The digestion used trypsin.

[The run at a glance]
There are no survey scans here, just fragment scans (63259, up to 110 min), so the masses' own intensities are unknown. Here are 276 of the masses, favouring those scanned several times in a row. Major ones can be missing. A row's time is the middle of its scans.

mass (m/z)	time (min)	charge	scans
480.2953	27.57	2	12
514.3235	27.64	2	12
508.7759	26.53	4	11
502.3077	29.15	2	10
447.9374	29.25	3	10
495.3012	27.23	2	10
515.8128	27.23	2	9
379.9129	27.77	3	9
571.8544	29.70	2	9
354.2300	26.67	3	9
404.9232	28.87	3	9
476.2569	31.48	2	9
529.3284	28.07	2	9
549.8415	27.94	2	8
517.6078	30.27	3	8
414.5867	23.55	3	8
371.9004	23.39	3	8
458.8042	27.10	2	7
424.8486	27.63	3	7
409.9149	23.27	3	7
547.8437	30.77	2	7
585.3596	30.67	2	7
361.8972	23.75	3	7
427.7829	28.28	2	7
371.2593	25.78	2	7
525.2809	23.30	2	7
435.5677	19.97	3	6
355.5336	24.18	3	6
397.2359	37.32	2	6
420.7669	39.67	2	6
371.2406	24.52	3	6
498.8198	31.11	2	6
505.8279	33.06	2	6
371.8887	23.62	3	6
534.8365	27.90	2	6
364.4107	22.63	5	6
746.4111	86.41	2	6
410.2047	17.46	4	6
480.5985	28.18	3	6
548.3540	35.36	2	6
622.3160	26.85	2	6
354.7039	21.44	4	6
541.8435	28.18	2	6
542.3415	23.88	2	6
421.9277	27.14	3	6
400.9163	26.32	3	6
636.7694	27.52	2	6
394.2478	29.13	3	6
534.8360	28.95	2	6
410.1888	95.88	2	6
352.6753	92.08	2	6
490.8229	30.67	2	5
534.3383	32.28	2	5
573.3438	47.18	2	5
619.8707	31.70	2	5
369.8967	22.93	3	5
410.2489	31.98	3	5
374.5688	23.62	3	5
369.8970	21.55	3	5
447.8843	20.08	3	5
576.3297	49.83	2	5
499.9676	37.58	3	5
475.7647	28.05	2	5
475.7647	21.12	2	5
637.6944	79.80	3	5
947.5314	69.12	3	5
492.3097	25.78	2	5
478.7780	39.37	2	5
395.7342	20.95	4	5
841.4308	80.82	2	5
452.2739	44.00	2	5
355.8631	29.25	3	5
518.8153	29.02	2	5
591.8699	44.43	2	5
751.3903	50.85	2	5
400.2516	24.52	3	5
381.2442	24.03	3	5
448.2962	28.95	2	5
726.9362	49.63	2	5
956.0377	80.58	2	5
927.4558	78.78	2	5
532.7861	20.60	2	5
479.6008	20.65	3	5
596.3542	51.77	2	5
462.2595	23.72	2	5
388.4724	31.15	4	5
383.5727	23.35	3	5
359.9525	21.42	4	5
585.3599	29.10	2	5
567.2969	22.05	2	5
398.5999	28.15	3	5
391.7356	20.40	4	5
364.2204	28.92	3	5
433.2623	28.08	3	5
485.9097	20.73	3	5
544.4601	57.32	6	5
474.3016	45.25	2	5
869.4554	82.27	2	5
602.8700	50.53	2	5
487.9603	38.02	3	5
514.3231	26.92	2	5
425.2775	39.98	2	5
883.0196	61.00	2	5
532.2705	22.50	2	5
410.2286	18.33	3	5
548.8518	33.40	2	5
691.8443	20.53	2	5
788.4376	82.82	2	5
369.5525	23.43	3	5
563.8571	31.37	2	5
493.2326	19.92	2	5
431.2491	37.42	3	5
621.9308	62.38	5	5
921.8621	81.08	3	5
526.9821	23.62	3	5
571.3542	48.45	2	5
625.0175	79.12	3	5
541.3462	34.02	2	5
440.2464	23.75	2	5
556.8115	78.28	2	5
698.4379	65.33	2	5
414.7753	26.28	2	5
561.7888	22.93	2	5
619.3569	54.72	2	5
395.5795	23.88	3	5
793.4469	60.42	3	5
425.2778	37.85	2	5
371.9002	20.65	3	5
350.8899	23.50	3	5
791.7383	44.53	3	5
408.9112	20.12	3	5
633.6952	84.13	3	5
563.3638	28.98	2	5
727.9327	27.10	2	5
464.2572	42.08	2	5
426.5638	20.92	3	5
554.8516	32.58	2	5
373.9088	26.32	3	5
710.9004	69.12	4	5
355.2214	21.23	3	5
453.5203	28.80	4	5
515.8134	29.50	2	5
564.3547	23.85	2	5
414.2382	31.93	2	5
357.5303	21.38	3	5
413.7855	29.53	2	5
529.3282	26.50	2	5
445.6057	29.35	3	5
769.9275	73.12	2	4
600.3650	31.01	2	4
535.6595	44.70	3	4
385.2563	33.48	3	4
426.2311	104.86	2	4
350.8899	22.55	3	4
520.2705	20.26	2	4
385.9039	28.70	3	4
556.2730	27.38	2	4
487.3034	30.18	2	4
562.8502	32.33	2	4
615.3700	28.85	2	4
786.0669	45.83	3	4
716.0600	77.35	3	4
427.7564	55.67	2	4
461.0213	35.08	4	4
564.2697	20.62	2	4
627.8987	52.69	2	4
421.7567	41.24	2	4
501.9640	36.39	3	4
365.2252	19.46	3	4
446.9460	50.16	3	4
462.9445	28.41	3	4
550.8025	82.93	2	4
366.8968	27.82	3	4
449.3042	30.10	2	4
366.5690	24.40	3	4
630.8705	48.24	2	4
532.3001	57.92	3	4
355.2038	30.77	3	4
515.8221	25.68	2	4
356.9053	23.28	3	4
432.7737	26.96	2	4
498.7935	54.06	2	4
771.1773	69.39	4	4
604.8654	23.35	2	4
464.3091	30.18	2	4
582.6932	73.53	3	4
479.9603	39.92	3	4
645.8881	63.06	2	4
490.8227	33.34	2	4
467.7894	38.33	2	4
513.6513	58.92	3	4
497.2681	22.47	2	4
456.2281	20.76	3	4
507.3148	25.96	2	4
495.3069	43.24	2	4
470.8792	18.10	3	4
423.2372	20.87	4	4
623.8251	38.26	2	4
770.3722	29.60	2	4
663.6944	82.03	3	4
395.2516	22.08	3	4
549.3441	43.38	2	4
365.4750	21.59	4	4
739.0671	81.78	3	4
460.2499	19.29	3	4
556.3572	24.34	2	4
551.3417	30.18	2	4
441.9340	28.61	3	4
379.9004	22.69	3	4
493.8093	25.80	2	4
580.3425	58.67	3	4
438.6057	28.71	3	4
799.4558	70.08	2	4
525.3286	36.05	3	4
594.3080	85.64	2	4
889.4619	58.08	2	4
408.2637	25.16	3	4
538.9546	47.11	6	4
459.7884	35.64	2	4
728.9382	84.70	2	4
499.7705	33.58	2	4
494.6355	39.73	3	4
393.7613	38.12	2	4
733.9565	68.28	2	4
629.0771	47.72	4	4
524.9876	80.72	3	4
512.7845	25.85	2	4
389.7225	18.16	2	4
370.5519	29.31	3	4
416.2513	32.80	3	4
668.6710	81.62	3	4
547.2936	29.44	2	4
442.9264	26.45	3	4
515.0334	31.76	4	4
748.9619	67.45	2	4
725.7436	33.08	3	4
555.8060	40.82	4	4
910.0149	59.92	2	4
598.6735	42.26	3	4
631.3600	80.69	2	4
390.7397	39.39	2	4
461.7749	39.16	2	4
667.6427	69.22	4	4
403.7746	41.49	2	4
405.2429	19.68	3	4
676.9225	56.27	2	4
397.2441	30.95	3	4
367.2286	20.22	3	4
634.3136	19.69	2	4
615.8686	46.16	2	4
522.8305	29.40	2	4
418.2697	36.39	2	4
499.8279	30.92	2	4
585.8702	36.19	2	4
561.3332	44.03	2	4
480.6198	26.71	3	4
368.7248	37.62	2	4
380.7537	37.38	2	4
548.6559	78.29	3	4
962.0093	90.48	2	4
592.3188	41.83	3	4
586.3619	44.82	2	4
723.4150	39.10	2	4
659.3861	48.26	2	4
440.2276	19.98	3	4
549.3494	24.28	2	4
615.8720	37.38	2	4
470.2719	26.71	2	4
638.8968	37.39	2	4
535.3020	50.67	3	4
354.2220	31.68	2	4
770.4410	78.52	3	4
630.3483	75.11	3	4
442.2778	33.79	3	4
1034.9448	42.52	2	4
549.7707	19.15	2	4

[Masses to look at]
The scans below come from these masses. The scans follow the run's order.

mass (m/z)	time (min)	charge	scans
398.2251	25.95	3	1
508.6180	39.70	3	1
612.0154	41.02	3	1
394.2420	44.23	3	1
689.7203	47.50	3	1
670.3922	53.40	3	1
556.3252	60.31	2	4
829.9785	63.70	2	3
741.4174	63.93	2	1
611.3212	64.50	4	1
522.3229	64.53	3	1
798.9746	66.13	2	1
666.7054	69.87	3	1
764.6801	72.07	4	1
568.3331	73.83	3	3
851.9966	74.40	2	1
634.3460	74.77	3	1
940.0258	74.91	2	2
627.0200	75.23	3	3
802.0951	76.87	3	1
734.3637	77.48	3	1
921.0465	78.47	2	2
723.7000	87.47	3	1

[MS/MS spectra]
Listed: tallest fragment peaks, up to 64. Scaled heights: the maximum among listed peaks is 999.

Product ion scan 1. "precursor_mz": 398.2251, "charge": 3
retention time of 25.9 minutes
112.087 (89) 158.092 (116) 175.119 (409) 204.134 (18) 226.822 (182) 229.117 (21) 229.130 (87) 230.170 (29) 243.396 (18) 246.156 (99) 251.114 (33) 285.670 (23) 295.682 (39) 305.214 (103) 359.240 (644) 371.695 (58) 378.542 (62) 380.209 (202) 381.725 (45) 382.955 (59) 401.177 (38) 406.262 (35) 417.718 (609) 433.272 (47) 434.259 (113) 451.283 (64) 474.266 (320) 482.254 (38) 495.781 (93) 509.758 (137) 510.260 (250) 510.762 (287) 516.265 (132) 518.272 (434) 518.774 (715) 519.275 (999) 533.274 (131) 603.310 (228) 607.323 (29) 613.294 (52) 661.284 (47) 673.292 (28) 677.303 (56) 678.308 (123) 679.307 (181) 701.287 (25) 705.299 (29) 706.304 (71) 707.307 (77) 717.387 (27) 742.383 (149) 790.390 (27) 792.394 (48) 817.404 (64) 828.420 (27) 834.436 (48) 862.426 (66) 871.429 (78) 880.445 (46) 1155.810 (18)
Likeliest peptide: (+304.21)-EREDLAR, probability 99%
Marked peaks:
mz,ion
112.087,immonium R-NH3
158.092,y1-NH3
175.119,y1
229.130,y2-NH3
246.156,y2
295.682,b2(2+)
305.214,intact tag
359.240,y3
371.695,y6-NH3(2+)
380.209,y6(2+)
401.177,internal RED
406.262,a1
417.718,b4(2+)
434.259,b1
474.266,y4
603.310,y5
742.383,y6-NH3
817.404,b4-NH3

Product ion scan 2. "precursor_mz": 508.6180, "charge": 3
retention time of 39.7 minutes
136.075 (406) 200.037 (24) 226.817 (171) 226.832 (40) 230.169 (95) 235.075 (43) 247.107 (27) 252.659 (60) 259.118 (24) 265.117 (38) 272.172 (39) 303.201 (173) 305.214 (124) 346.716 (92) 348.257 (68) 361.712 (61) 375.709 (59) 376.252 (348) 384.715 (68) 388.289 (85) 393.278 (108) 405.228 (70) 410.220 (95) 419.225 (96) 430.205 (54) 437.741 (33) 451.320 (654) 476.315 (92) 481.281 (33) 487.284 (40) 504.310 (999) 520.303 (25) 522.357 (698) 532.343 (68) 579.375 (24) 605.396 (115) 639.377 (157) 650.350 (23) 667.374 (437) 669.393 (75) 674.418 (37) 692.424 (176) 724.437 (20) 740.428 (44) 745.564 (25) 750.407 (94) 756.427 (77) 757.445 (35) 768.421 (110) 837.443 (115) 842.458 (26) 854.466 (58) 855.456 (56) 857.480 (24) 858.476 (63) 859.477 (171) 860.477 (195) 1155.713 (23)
Likeliest peptide: (+304.21)-AQYTSM(+15.99)AK(+304.21), probability 99%
Marked peaks:
mz,ion
136.075,immonium Y
235.075,internal SM(+15.99)
247.107,internal YT-H2O
265.117,internal YT
305.214,intact tag
348.257,a1
376.252,b1
451.320,y1
476.315,a2
487.284,b2-NH3
504.310,b2
522.357,y2
605.396,y3-CH4SO
639.377,a3
650.350,b3-NH3
667.374,b3
669.393,y3
692.424,y4-CH4SO
740.428,a4
750.407,b4-H2O
756.427,y4
768.421,b4
837.443,b5-H2O
855.456,b5
857.480,y5

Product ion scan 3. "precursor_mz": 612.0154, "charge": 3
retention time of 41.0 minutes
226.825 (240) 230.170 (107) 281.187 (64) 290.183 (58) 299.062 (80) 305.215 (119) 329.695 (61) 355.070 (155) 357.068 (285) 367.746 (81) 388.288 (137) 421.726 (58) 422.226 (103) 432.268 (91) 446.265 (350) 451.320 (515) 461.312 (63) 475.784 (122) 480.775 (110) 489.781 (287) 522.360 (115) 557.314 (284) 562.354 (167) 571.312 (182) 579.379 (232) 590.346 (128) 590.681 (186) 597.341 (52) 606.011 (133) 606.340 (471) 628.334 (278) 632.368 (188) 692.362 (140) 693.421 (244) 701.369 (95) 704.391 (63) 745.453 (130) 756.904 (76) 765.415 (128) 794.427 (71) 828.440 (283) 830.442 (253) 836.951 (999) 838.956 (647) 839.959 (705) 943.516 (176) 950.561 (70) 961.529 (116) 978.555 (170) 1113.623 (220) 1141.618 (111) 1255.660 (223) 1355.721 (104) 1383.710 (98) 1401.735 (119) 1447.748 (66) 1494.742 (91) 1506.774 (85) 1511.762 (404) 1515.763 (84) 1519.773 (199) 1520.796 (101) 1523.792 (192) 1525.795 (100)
Likeliest peptide: (+304.21)-RSTIESYNQK(+304.21), probability 99%
Marked peaks:
mz,ion
305.215,intact tag
446.265,b5(2+)
451.320,y1
461.312,b1
480.775,b6-H2O(2+)
489.781,b6(2+)
562.354,y2-NH3
571.312,b7(2+)
579.379,y2
606.011,p-H2O(3+)
606.340,p-NH3(3+)
628.334,b8(2+)
632.368,b3-NH3
692.362,b9(2+)
693.421,y3
745.453,b4-NH3
943.516,y5
950.561,a6
961.529,b6-NH3
978.555,b6
1113.623,a7
1141.618,b7
1255.660,b8
1355.721,y9-H2O
1383.710,b9

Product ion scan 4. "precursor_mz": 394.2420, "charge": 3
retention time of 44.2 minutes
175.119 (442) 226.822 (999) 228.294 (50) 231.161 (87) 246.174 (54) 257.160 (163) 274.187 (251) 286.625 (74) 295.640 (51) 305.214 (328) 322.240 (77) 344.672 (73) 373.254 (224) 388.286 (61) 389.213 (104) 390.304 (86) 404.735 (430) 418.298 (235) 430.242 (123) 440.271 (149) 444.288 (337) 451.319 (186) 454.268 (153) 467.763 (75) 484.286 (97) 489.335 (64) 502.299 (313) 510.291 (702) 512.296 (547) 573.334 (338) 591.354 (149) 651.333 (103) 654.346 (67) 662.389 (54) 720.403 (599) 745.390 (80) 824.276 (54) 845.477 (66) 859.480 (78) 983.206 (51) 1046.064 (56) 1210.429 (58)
Likeliest peptide: (+304.21)-RFAEVVR, probability 99%
Marked peaks:
mz,ion
175.119,y1
231.161,b1(2+)
257.160,y2-NH3
274.187,y2
305.214,intact tag
373.254,y3
404.735,b4(2+)
454.268,b5(2+)
484.286,y4-H2O
502.299,y4
573.334,y5
591.354,b2-NH3
662.389,b3-NH3
720.403,y6

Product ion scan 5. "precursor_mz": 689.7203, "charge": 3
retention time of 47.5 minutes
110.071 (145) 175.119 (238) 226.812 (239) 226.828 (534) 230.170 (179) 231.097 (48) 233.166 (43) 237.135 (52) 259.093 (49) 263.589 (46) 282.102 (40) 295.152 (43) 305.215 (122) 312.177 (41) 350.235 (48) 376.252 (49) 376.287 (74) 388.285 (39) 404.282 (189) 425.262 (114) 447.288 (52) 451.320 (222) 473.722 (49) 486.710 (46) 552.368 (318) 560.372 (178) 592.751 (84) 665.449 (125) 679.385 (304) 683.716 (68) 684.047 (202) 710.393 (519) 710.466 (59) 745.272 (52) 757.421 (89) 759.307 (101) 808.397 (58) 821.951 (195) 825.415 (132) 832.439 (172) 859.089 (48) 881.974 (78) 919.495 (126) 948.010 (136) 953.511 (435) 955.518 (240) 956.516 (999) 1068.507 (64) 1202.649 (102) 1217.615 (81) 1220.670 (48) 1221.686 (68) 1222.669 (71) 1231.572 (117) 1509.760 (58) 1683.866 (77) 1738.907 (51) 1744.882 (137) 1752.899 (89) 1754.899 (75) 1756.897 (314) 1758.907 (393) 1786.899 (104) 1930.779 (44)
Likeliest peptide: (+304.21)-VK(+304.21)YNEDVGELHR, probability 99%
Marked peaks:
mz,ion
110.071,immonium H
175.119,y1
295.152,y2-NH3
305.215,intact tag
312.177,y2
376.287,a1
404.282,b1
425.262,y3
679.385,b6(2+)
683.716,p-H2O(3+)
684.047,p-NH3(3+)
710.393,y6
757.421,b8(2+)
808.397,y7-NH3
821.951,b9(2+)
825.415,y7
832.439,y11(2+)
1068.507,y9
1231.572,y10

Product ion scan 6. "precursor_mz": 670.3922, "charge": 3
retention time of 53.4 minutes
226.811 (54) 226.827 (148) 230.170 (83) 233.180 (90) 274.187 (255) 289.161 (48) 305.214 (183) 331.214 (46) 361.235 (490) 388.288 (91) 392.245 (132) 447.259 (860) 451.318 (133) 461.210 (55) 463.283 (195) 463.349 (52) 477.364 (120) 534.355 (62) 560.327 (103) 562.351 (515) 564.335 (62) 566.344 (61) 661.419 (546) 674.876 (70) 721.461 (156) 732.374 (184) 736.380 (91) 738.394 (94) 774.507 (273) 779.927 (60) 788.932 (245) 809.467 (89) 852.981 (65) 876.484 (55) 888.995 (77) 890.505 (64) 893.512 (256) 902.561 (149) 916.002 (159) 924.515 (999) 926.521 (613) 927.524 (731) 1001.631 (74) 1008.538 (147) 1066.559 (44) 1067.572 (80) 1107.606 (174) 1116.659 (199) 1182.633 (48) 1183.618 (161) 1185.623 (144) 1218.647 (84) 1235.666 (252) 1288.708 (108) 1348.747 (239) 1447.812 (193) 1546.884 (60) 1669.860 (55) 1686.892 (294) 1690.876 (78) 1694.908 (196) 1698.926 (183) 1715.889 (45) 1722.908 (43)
Likeliest peptide: (+304.21)-SAVVIQVDGNNRK(+304.21) isolated at M+1, probability 85%
Marked peaks:
mz,ion
305.214,intact tag
361.235,y3(2+)
392.245,b1
451.318,y1
463.283,b2
534.355,a3
562.351,b3
661.419,b4
721.461,y3
774.507,b5
902.561,b6
1001.631,b7
1116.659,b8

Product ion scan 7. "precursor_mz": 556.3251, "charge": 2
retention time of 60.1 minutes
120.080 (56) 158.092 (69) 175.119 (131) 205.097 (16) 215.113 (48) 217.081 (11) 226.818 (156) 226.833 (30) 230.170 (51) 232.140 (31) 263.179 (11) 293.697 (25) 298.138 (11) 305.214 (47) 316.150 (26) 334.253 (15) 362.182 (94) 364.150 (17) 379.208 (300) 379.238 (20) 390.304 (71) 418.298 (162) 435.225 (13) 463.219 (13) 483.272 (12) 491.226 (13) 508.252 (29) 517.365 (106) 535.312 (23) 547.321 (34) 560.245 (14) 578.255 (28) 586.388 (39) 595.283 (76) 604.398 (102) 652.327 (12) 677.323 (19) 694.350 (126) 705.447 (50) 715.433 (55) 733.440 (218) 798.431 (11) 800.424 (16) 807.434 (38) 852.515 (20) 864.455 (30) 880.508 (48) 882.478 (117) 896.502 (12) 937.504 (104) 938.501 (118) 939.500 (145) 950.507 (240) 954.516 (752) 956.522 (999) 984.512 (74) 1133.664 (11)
Likeliest peptide: (+304.21)-IVSEFGR, probability 99%
Marked peaks:
mz,ion
120.080,immonium F
158.092,y1-NH3
175.119,y1
215.113,y2-NH3
232.140,y2
298.138,internal VSE-H2O
305.214,intact tag
316.150,internal VSE
362.182,y3-NH3
364.150,internal SEF
379.208,y3
390.304,a1
418.298,b1
463.219,internal VSEF
491.226,y4-NH3
508.252,y4
517.365,b2
547.321,p-H2O(2+)
578.255,y5-NH3
586.388,b3-H2O
595.283,y5
604.398,b3
677.323,y6-NH3
694.350,y6
705.447,a4
715.433,b4-H2O
733.440,b4
852.515,a5
880.508,b5

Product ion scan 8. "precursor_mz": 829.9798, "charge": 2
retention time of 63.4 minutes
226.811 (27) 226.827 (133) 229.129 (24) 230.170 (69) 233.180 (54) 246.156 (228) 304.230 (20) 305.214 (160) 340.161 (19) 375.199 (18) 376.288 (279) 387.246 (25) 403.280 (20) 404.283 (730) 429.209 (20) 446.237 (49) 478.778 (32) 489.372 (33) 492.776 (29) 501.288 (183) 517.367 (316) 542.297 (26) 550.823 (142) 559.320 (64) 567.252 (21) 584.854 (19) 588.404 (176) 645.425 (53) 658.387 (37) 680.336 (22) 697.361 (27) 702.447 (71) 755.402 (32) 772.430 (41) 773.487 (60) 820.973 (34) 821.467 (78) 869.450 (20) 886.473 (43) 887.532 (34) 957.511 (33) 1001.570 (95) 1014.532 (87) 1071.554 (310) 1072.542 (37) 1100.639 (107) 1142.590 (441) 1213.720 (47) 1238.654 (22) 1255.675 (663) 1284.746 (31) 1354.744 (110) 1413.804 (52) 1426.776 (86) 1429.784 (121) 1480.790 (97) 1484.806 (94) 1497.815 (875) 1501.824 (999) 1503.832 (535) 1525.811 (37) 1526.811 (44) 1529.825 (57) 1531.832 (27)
Likeliest peptide: (+304.21)-VIAGGANNVLAEAR, probability 99%
Marked peaks:
mz,ion
229.129,y2-NH3
246.156,y2
305.214,intact tag
375.199,y3
376.288,a1
404.283,b1
429.209,y4-NH3
446.237,y4
489.372,a2
517.367,b2
542.297,y5-NH3
559.320,y5
588.404,b3
645.425,b4
658.387,y6
702.447,b5
755.402,y7-NH3
772.430,y7
773.487,b6
820.973,p-H2O(2+)
821.467,p-NH3(2+)
869.450,y8-NH3
886.473,y8
887.532,b7
957.511,y9
1001.570,b8
1014.532,y10
1071.554,y11
1100.639,b9
1142.590,y12
1213.720,b10
1238.654,y13-NH3
1255.675,y13
1413.804,b12

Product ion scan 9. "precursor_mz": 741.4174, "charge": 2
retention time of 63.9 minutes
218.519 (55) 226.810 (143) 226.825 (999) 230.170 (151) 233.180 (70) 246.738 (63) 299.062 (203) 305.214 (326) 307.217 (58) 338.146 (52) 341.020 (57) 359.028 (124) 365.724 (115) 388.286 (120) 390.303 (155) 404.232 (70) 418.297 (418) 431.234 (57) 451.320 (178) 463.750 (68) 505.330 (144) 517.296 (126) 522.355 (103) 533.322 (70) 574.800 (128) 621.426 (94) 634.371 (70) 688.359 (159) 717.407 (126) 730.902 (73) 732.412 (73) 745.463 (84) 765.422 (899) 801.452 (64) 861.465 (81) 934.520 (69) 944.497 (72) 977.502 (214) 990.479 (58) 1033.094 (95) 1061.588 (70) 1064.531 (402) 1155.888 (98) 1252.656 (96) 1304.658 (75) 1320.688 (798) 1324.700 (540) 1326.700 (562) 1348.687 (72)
Likeliest peptide: (+304.21)-ISPDGSTVVFR, probability 99%
Marked peaks:
mz,ion
305.214,intact tag
390.303,a1
404.232,y3-NH3
418.297,b1
505.330,b2
717.407,b4
732.412,p-H2O(2+)
765.422,y7
861.465,b6
944.497,b7-H2O
977.502,y9
1064.531,y10

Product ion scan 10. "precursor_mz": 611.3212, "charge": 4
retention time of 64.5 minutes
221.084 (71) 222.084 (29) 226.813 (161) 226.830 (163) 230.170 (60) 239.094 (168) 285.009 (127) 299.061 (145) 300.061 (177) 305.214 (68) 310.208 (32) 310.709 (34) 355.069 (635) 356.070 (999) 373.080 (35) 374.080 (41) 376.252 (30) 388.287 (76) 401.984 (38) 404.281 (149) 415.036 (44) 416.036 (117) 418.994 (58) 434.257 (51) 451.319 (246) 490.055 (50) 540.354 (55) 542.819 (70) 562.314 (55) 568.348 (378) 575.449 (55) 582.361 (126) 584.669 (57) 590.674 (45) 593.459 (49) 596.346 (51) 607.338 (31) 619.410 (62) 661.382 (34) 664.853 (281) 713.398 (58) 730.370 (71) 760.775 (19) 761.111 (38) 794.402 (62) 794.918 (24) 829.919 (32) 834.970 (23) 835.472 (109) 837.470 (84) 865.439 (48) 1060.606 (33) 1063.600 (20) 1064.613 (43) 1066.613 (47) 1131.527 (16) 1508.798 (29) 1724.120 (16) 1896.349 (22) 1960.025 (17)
Likeliest peptide: (+304.21)-EMSK(+304.21)EDMQAAMMK(+304.21), probability 99%
Marked peaks:
mz,ion
305.214,intact tag
434.257,b1
451.319,y1
542.819,b4(2+)
582.361,y2
607.338,b5(2+)
664.853,b6(2+)
713.398,y3
730.370,b7(2+)
794.402,b8(2+)
829.919,b9(2+)
865.439,b10(2+)
1066.613,b4-H2O

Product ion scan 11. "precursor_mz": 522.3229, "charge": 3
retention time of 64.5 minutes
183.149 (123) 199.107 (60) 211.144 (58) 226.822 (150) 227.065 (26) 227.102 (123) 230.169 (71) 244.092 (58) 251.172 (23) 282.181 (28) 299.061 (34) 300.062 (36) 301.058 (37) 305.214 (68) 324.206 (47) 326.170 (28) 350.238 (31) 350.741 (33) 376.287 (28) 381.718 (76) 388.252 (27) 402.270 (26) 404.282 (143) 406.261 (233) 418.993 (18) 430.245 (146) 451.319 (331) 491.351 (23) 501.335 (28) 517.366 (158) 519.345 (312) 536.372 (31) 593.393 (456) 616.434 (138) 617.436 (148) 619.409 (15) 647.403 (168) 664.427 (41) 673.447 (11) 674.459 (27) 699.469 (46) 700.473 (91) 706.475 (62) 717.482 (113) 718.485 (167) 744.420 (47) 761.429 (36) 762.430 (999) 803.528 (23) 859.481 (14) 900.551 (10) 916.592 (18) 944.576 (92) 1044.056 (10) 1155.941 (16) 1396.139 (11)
Likeliest peptide: (+304.21)-TIQDPLAAK(+304.21), probability 99%
Marked peaks:
mz,ion
183.149,internal PL-CO
211.144,internal PL
244.092,internal QD
282.181,internal PLA
305.214,intact tag
326.170,internal DPL
402.270,y5(2+)
406.261,b1
451.319,y1
491.351,a2
501.335,b2-H2O
519.345,b2
593.393,y3
619.409,a3
647.403,b3
706.475,y4
744.420,b4-H2O
762.430,b4
803.528,y5
859.481,b5
900.551,y6-H2O

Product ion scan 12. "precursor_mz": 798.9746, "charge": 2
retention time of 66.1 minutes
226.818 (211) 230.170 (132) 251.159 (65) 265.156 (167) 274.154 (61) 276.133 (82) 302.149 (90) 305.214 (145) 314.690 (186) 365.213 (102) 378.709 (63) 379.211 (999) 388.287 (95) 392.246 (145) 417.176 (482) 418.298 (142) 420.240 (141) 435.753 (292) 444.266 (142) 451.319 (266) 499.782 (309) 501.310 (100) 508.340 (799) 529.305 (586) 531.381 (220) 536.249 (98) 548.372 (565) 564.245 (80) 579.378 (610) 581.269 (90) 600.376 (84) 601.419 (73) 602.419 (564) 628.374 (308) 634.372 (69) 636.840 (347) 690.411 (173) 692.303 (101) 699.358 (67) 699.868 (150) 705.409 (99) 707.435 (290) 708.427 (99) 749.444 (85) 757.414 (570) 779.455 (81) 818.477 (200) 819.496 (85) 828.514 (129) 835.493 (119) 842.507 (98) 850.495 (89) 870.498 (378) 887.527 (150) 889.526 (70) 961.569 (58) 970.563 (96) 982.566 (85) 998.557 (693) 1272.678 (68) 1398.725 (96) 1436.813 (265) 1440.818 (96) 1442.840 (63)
Likeliest peptide: (+304.21)-DLTALAAEGK(+304.21), probability 85%; else (+304.21)-DLTALAEAGK(+304.21), probability 5%
Marked peaks for the leading candidate:
mz,ion
305.214,intact tag
392.246,a1
420.240,b1
451.319,y1
508.340,y2
634.372,b3
690.411,y4-H2O
705.409,b4
779.455,y5
889.526,b6
Probably mixed in: (+304.21)-SHVELQPGFDFQQAGK(+304.21) [z=3] - b2 529.305, y3 579.378, b3 628.374, y4 707.435, b4 757.414, y5 835.493, b5 870.498, y6 982.566, b6 998.557, y10 1398.725

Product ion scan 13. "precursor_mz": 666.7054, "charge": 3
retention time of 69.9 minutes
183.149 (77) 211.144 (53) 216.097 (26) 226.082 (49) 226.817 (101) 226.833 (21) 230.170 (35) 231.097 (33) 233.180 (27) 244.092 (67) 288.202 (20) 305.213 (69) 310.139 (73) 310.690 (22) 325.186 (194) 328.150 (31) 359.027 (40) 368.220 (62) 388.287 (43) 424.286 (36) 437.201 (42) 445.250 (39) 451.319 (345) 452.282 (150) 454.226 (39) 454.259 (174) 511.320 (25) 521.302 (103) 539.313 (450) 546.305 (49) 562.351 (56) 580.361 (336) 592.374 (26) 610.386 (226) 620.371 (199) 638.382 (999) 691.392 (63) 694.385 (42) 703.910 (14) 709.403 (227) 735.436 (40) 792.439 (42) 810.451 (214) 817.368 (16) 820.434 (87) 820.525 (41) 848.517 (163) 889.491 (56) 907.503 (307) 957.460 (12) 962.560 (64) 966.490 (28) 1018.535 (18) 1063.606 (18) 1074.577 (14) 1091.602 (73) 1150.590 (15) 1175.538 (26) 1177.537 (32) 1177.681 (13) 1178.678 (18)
Likeliest peptide: (+304.21)-FSVPINEPTEEK(+304.21), probability 99%
Marked peaks:
mz,ion
183.149,internal PI-CO
211.144,internal PI
216.097,internal NE-CO
226.082,internal NE-H2O
231.097,internal TE
244.092,internal NE
305.213,intact tag
310.139,internal EPT-H2O
325.186,internal PIN
328.150,internal EPT
424.286,a1
445.250,y5-H2O(2+)
451.319,y1
452.282,b1
454.226,internal PINE
454.259,y5(2+)
511.320,a2
521.302,b2-H2O
539.313,b2
562.351,y2-H2O
580.361,y2
610.386,a3
620.371,b3-H2O
638.382,b3
691.392,y3-H2O
709.403,y3
735.436,b4
792.439,y4-H2O
810.451,y4
820.525,a5
848.517,b5
889.491,y5-H2O
907.503,y5
962.560,b6
1018.535,y6-H2O
1063.606,a7
1074.577,b7-NH3
1091.602,b7
1150.590,y7

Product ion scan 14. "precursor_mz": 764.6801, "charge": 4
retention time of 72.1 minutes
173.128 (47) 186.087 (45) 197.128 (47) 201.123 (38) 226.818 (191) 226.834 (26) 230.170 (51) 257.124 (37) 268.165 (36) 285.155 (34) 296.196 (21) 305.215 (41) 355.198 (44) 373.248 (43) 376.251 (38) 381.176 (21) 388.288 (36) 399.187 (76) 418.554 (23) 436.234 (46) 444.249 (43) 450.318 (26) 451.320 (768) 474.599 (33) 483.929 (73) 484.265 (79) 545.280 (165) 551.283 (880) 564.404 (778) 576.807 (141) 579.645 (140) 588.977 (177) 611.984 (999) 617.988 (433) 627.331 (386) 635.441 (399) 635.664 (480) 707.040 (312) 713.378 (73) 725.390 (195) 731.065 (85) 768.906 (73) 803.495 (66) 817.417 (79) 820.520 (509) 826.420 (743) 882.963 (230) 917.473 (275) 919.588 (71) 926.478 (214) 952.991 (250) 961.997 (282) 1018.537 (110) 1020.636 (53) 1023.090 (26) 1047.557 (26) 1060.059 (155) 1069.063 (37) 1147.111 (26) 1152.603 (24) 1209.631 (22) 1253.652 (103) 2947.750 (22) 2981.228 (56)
Likeliest peptide: (+304.21)-APREEQHTPVSDISALTVGQALK(+304.21), probability 99%
Marked peaks:
mz,ion
173.128,internal IS-CO
186.087,internal GQ
197.128,internal PV
201.123,internal IS
257.124,internal GQA
285.155,internal VGQ
305.215,intact tag
376.251,b1
399.187,internal PVSD
418.554,b8(3+)
444.249,b5(2+)
451.320,y1
483.929,b10(3+)
484.265,b10(3+)+i
551.283,b12(3+)
564.404,y2
576.807,b7(2+)
588.977,b13(3+)
617.988,b14(3+)
627.331,b8(2+)
635.441,y3
725.390,b10(2+)
768.906,b11(2+)
803.495,y5-NH3
817.417,b12-H2O(2+)
820.520,y5
826.420,b12(2+)
882.963,b13(2+)
917.473,b14-H2O(2+)
919.588,y6
926.478,b14(2+)
952.991,b15-H2O(2+)
961.997,b15(2+)
1018.537,b16(2+)
1020.636,y7
1060.059,b17-H2O(2+)
1069.063,b17(2+)
1147.111,b19(2+)
1152.603,b7
1253.652,b8

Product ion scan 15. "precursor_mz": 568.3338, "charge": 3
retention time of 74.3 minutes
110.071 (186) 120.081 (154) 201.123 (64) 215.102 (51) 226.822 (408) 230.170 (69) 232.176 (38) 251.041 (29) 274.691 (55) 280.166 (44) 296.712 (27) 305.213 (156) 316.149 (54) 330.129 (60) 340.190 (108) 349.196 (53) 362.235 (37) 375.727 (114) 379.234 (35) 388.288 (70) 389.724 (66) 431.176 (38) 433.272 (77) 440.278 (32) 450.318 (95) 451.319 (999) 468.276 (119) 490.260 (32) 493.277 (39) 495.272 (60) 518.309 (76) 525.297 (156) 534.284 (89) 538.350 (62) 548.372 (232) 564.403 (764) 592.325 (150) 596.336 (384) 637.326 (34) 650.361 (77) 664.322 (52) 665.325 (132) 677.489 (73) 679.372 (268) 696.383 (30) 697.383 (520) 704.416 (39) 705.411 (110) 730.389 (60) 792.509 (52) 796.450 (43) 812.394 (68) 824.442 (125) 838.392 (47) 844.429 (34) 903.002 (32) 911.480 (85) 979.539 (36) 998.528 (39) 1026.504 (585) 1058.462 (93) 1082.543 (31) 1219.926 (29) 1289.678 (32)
Likeliest peptide: (+304.21)-YGATVDDILK(+304.21), probability 99%
Marked peaks:
mz,ion
201.123,internal TV
215.102,internal VD
305.213,intact tag
316.149,internal TVD
330.129,internal VDD
431.176,internal TVDD
440.278,a1
451.319,y1
468.276,b1
525.297,b2
564.403,y2
596.336,b3
677.489,y3
679.372,b4-H2O
697.383,b4
792.509,y4
796.450,b5
911.480,b6
1026.504,b7

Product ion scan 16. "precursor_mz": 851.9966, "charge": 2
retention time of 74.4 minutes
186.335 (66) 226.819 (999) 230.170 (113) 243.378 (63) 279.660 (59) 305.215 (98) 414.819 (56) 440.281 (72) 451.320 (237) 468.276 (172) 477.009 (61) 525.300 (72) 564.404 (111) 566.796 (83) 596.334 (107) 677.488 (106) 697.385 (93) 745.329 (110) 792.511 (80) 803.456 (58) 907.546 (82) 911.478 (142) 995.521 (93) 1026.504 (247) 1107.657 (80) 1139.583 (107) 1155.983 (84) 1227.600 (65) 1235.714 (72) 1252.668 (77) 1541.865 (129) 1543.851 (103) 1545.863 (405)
Same neutral mass as scan 15, in a different charge state and at about the same time. Shared peaks include that scan's b3, b4, b6, b7, y1, y2, y3 and y4.
Likeliest peptide: (+304.21)-YGATVDDILK(+304.21), probability 99%
Marked peaks:
mz,ion
305.215,intact tag
440.281,a1
451.320,y1
468.276,b1
525.300,b2
564.404,y2
596.334,b3
677.488,y3
697.385,b4
792.511,y4
907.546,y5
911.478,b6
1026.504,b7
1107.657,y7
1139.583,b8
1235.714,y9
1252.668,b9

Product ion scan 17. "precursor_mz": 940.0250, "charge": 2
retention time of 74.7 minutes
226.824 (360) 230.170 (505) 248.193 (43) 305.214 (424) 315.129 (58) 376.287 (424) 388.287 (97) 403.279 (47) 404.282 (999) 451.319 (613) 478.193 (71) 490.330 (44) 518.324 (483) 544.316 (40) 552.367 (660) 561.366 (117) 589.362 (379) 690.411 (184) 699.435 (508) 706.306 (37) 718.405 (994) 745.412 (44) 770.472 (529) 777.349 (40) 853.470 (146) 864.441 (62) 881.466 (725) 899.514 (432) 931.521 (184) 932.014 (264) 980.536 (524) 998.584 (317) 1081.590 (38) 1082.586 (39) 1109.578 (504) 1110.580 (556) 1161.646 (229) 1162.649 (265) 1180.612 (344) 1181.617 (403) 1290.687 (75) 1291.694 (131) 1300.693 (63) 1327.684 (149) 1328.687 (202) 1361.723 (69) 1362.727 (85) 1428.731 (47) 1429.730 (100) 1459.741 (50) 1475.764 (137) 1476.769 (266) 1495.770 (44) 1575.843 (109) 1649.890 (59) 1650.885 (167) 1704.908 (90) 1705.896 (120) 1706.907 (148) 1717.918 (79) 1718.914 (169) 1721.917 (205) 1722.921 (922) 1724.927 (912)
Likeliest peptide: (+304.21)-VNAEYVEAFTK(+304.21), probability 99%
Marked peaks:
mz,ion
305.214,intact tag
315.129,internal NAE
376.287,a1
404.282,b1
451.319,y1
478.193,internal NAEY
490.330,a2
518.324,b2
552.367,y2
561.366,a3
589.362,b3
690.411,a4
699.435,y3
718.405,b4
770.472,y4
853.470,a5
864.441,b5-NH3
881.466,b5
899.514,y5
931.521,p-NH3(2+)
980.536,b6
998.584,y6
1081.590,a7
1082.586,a7+i
1109.578,b7
1110.580,b7+i
1161.646,y7
1162.649,y7+i
1180.612,b8
1181.617,b8+i
1290.687,y8
1327.684,b9
1328.687,b9+i
1361.723,y9
1362.727,y9+i
1428.731,b10
1475.764,y10

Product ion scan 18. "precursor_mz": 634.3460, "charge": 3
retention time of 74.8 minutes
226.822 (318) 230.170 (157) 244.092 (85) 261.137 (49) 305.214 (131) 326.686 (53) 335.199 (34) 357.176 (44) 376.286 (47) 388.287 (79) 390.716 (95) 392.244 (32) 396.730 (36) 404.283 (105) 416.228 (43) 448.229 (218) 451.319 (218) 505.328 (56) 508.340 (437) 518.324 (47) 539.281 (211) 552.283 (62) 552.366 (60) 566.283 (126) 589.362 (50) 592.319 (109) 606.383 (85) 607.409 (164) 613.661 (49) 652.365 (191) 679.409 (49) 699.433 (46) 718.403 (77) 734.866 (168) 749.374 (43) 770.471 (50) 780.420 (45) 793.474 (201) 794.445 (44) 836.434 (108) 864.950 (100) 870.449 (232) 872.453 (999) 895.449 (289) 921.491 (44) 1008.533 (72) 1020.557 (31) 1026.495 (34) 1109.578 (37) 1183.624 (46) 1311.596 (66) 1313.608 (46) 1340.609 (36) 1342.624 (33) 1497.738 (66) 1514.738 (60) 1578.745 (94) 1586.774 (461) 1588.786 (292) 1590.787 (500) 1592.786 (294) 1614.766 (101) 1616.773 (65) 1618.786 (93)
Likeliest peptide: (+304.21)-VNAEYVEAFTK(+304.21) with a sodium ion in place of a proton (+21.982 Da); the site is not settled, probability 40%
Marked peaks:
mz,ion
305.214,intact tag
376.286,a1
404.283,b1
451.319,y1
518.324,b2
552.366,y2
589.362,b3
592.319,y7(2+)
699.433,y3
718.403,b4
749.374,y10(2+)
770.471,y4
921.491,y5
1020.557,y6
1183.624,y7
1497.738,y10

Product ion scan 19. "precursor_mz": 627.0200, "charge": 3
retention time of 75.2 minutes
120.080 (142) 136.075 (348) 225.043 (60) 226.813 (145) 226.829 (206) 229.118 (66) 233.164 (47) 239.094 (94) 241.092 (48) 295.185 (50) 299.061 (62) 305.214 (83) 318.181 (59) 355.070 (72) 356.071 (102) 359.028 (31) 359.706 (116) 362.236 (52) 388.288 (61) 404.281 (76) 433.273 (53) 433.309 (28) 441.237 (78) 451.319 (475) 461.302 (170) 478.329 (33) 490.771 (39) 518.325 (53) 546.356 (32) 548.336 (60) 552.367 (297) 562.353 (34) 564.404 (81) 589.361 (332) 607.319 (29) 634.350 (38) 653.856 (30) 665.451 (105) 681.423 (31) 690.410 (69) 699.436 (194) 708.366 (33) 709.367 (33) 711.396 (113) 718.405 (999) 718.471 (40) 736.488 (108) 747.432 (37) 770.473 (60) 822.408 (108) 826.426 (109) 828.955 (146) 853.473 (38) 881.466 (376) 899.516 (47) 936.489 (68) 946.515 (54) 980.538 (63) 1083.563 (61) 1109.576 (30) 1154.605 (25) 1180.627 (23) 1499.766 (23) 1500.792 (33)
Same neutral mass as scan 17, in a different charge state. Recurring here: scan 17's b6, b7, b8, y1, y2, y3, y4 and y5.
Likeliest peptide: (+304.21)-VNAEYVEAFTK(+304.21), probability 99%
Marked peaks:
mz,ion
120.080,immonium F
136.075,immonium Y
229.118,internal VE
305.214,intact tag
404.281,b1
433.309,y1-H2O
451.319,y1
518.325,b2
552.367,y2
589.361,b3
681.423,y3-H2O
690.410,a4
699.436,y3
718.405,b4
770.473,y4
853.473,a5
881.466,b5
899.516,y5
980.538,b6
1109.576,b7
1180.627,b8

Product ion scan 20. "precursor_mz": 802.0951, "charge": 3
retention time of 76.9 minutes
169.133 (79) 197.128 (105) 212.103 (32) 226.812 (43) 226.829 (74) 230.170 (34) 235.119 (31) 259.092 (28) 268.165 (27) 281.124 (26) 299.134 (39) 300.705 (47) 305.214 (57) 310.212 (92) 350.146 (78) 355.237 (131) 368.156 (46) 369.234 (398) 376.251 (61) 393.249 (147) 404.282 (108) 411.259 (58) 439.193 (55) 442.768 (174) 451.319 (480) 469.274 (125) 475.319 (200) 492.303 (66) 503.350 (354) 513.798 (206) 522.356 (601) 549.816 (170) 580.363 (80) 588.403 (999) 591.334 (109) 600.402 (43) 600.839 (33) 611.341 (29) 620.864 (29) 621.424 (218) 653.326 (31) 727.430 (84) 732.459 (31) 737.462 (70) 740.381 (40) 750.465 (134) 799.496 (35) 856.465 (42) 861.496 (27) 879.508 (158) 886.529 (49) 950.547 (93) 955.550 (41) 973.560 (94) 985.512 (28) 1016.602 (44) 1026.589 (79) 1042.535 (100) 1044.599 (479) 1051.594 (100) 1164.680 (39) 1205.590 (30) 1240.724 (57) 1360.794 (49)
Likeliest peptide: (+304.21)-VVPHFVDTYGEEFEK(+304.21), probability 99%
Marked peaks:
mz,ion
305.214,intact tag
369.234,b4(2+)
404.282,b1
442.768,b5(2+)
451.319,y1
492.303,b6(2+)
503.350,b2
549.816,b7(2+)
580.363,y2
591.334,b8-H2O(2+)
600.402,b3
727.430,y3
737.462,b4
856.465,y4
985.512,y5
1042.535,y6
1205.590,y7

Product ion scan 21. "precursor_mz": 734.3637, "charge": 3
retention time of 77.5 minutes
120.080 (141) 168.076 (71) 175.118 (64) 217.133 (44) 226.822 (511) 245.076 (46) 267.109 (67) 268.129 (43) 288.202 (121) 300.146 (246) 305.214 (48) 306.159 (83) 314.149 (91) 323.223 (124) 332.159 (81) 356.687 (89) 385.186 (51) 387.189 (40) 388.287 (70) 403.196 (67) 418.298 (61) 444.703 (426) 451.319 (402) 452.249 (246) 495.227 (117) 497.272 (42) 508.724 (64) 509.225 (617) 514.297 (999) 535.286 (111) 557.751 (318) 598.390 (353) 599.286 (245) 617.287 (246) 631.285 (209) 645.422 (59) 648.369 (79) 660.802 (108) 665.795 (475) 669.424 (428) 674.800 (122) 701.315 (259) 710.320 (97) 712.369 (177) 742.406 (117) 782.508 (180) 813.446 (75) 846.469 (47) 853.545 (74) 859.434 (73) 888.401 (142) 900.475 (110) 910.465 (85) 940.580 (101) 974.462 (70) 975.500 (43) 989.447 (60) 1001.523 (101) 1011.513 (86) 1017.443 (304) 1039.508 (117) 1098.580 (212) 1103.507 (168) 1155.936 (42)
Likeliest peptide: (+304.21)-M(+15.99)M(+15.99)LFDEPTSALDPELR, probability 99%
Marked peaks:
mz,ion
120.080,immonium F
175.118,y1
288.202,y2
305.214,intact tag
306.159,y5-H2O(2+)
387.189,internal SALD
452.249,b1
497.272,y4-NH3
514.297,y4
535.286,b2-CH4SO
599.286,b2
648.369,b3-CH4SO
712.369,b3
742.406,y6
813.446,y7
859.434,b4
900.475,y8
910.465,b5-CH4SO
974.462,b5
1001.523,y9
1039.508,b6-CH4SO
1098.580,y10
1103.507,b6

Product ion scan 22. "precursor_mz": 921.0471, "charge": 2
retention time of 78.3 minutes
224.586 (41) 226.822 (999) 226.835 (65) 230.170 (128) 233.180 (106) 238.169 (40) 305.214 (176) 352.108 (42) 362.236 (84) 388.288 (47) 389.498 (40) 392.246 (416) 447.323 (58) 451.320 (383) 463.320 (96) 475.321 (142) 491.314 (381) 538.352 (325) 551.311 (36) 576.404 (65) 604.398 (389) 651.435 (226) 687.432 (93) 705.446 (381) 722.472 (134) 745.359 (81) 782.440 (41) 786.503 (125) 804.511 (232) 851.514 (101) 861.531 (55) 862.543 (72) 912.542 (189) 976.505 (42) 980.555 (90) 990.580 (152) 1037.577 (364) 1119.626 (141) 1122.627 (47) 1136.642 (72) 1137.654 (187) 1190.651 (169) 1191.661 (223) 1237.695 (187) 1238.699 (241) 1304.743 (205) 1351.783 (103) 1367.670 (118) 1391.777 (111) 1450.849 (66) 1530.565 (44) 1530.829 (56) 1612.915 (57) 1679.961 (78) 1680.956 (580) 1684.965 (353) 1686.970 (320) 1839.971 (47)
Likeliest peptide: (+304.21)-SVLTVGEEALSK(+304.21), probability 99%
Marked peaks:
mz,ion
305.214,intact tag
392.246,b1
451.320,y1
463.320,a2
491.314,b2
538.352,y2
576.404,a3
604.398,b3
651.435,y3
687.432,b4-H2O
705.446,b4
722.472,y4
786.503,b5-H2O
804.511,b5
851.514,y5
861.531,b6
980.555,y6
990.580,b7
1037.577,y7
1119.626,b8
1136.642,y8
1190.651,b9
1191.661,b9+i
1237.695,y9
1238.699,y9+i

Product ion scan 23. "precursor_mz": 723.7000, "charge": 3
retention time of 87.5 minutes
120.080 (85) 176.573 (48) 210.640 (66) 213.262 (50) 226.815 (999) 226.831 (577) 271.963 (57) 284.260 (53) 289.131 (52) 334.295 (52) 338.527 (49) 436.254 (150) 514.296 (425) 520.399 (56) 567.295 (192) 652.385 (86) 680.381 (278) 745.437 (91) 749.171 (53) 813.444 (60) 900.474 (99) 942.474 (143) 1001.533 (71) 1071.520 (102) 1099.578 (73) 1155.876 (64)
Compared with scan 21, this peptide measures about 31.99 Da lighter. The peaks in common include scan 21's y4, y7, y8 and y9. Shifted by that mass: that scan's b2 to 567.295, b3 to 680.381, b5 to 942.474, b6 to 1071.520.
Likeliest peptide: (+304.21)-MMLFDEPTSALDPELR, probability 99%
Marked peaks:
mz,ion
120.080,immonium F
436.254,b1
514.296,y4
567.295,b2
652.385,a3
680.381,b3
813.444,y7
900.474,y8
942.474,b5
1001.533,y9
1071.520,b6

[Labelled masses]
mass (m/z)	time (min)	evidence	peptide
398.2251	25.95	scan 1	(+304.21)-EREDLAR
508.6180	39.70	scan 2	(+304.21)-AQYTSM(+15.99)AK(+304.21)
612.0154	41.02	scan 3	(+304.21)-RSTIESYNQK(+304.21)
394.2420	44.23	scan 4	(+304.21)-RFAEVVR
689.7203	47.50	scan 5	(+304.21)-VK(+304.21)YNEDVGELHR
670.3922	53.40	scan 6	(+304.21)-SAVVIQVDGNNRK(+304.21) isolated at M+1
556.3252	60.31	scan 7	(+304.21)-IVSEFGR
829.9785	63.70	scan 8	(+304.21)-VIAGGANNVLAEAR
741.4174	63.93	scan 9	(+304.21)-ISPDGSTVVFR
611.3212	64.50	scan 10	(+304.21)-EMSK(+304.21)EDMQAAMMK(+304.21)
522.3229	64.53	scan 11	(+304.21)-TIQDPLAAK(+304.21)
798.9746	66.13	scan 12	(+304.21)-DLTALAAEGK(+304.21)
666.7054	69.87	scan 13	(+304.21)-FSVPINEPTEEK(+304.21)
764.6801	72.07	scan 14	(+304.21)-APREEQHTPVSDISALTVGQALK(+304.21)
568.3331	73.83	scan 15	(+304.21)-YGATVDDILK(+304.21)
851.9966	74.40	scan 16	(+304.21)-YGATVDDILK(+304.21)
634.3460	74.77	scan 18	(+304.21)-VNAEYVEAFTK(+304.21) + a sodium ion in place of a proton (+21.982 Da) (site open) (only a guess)
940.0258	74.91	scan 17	(+304.21)-VNAEYVEAFTK(+304.21)
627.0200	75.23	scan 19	(+304.21)-VNAEYVEAFTK(+304.21)
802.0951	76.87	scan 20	(+304.21)-VVPHFVDTYGEEFEK(+304.21)
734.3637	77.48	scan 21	(+304.21)-M(+15.99)M(+15.99)LFDEPTSALDPELR
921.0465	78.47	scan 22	(+304.21)-SVLTVGEEALSK(+304.21)
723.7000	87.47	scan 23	(+304.21)-MMLFDEPTSALDPELR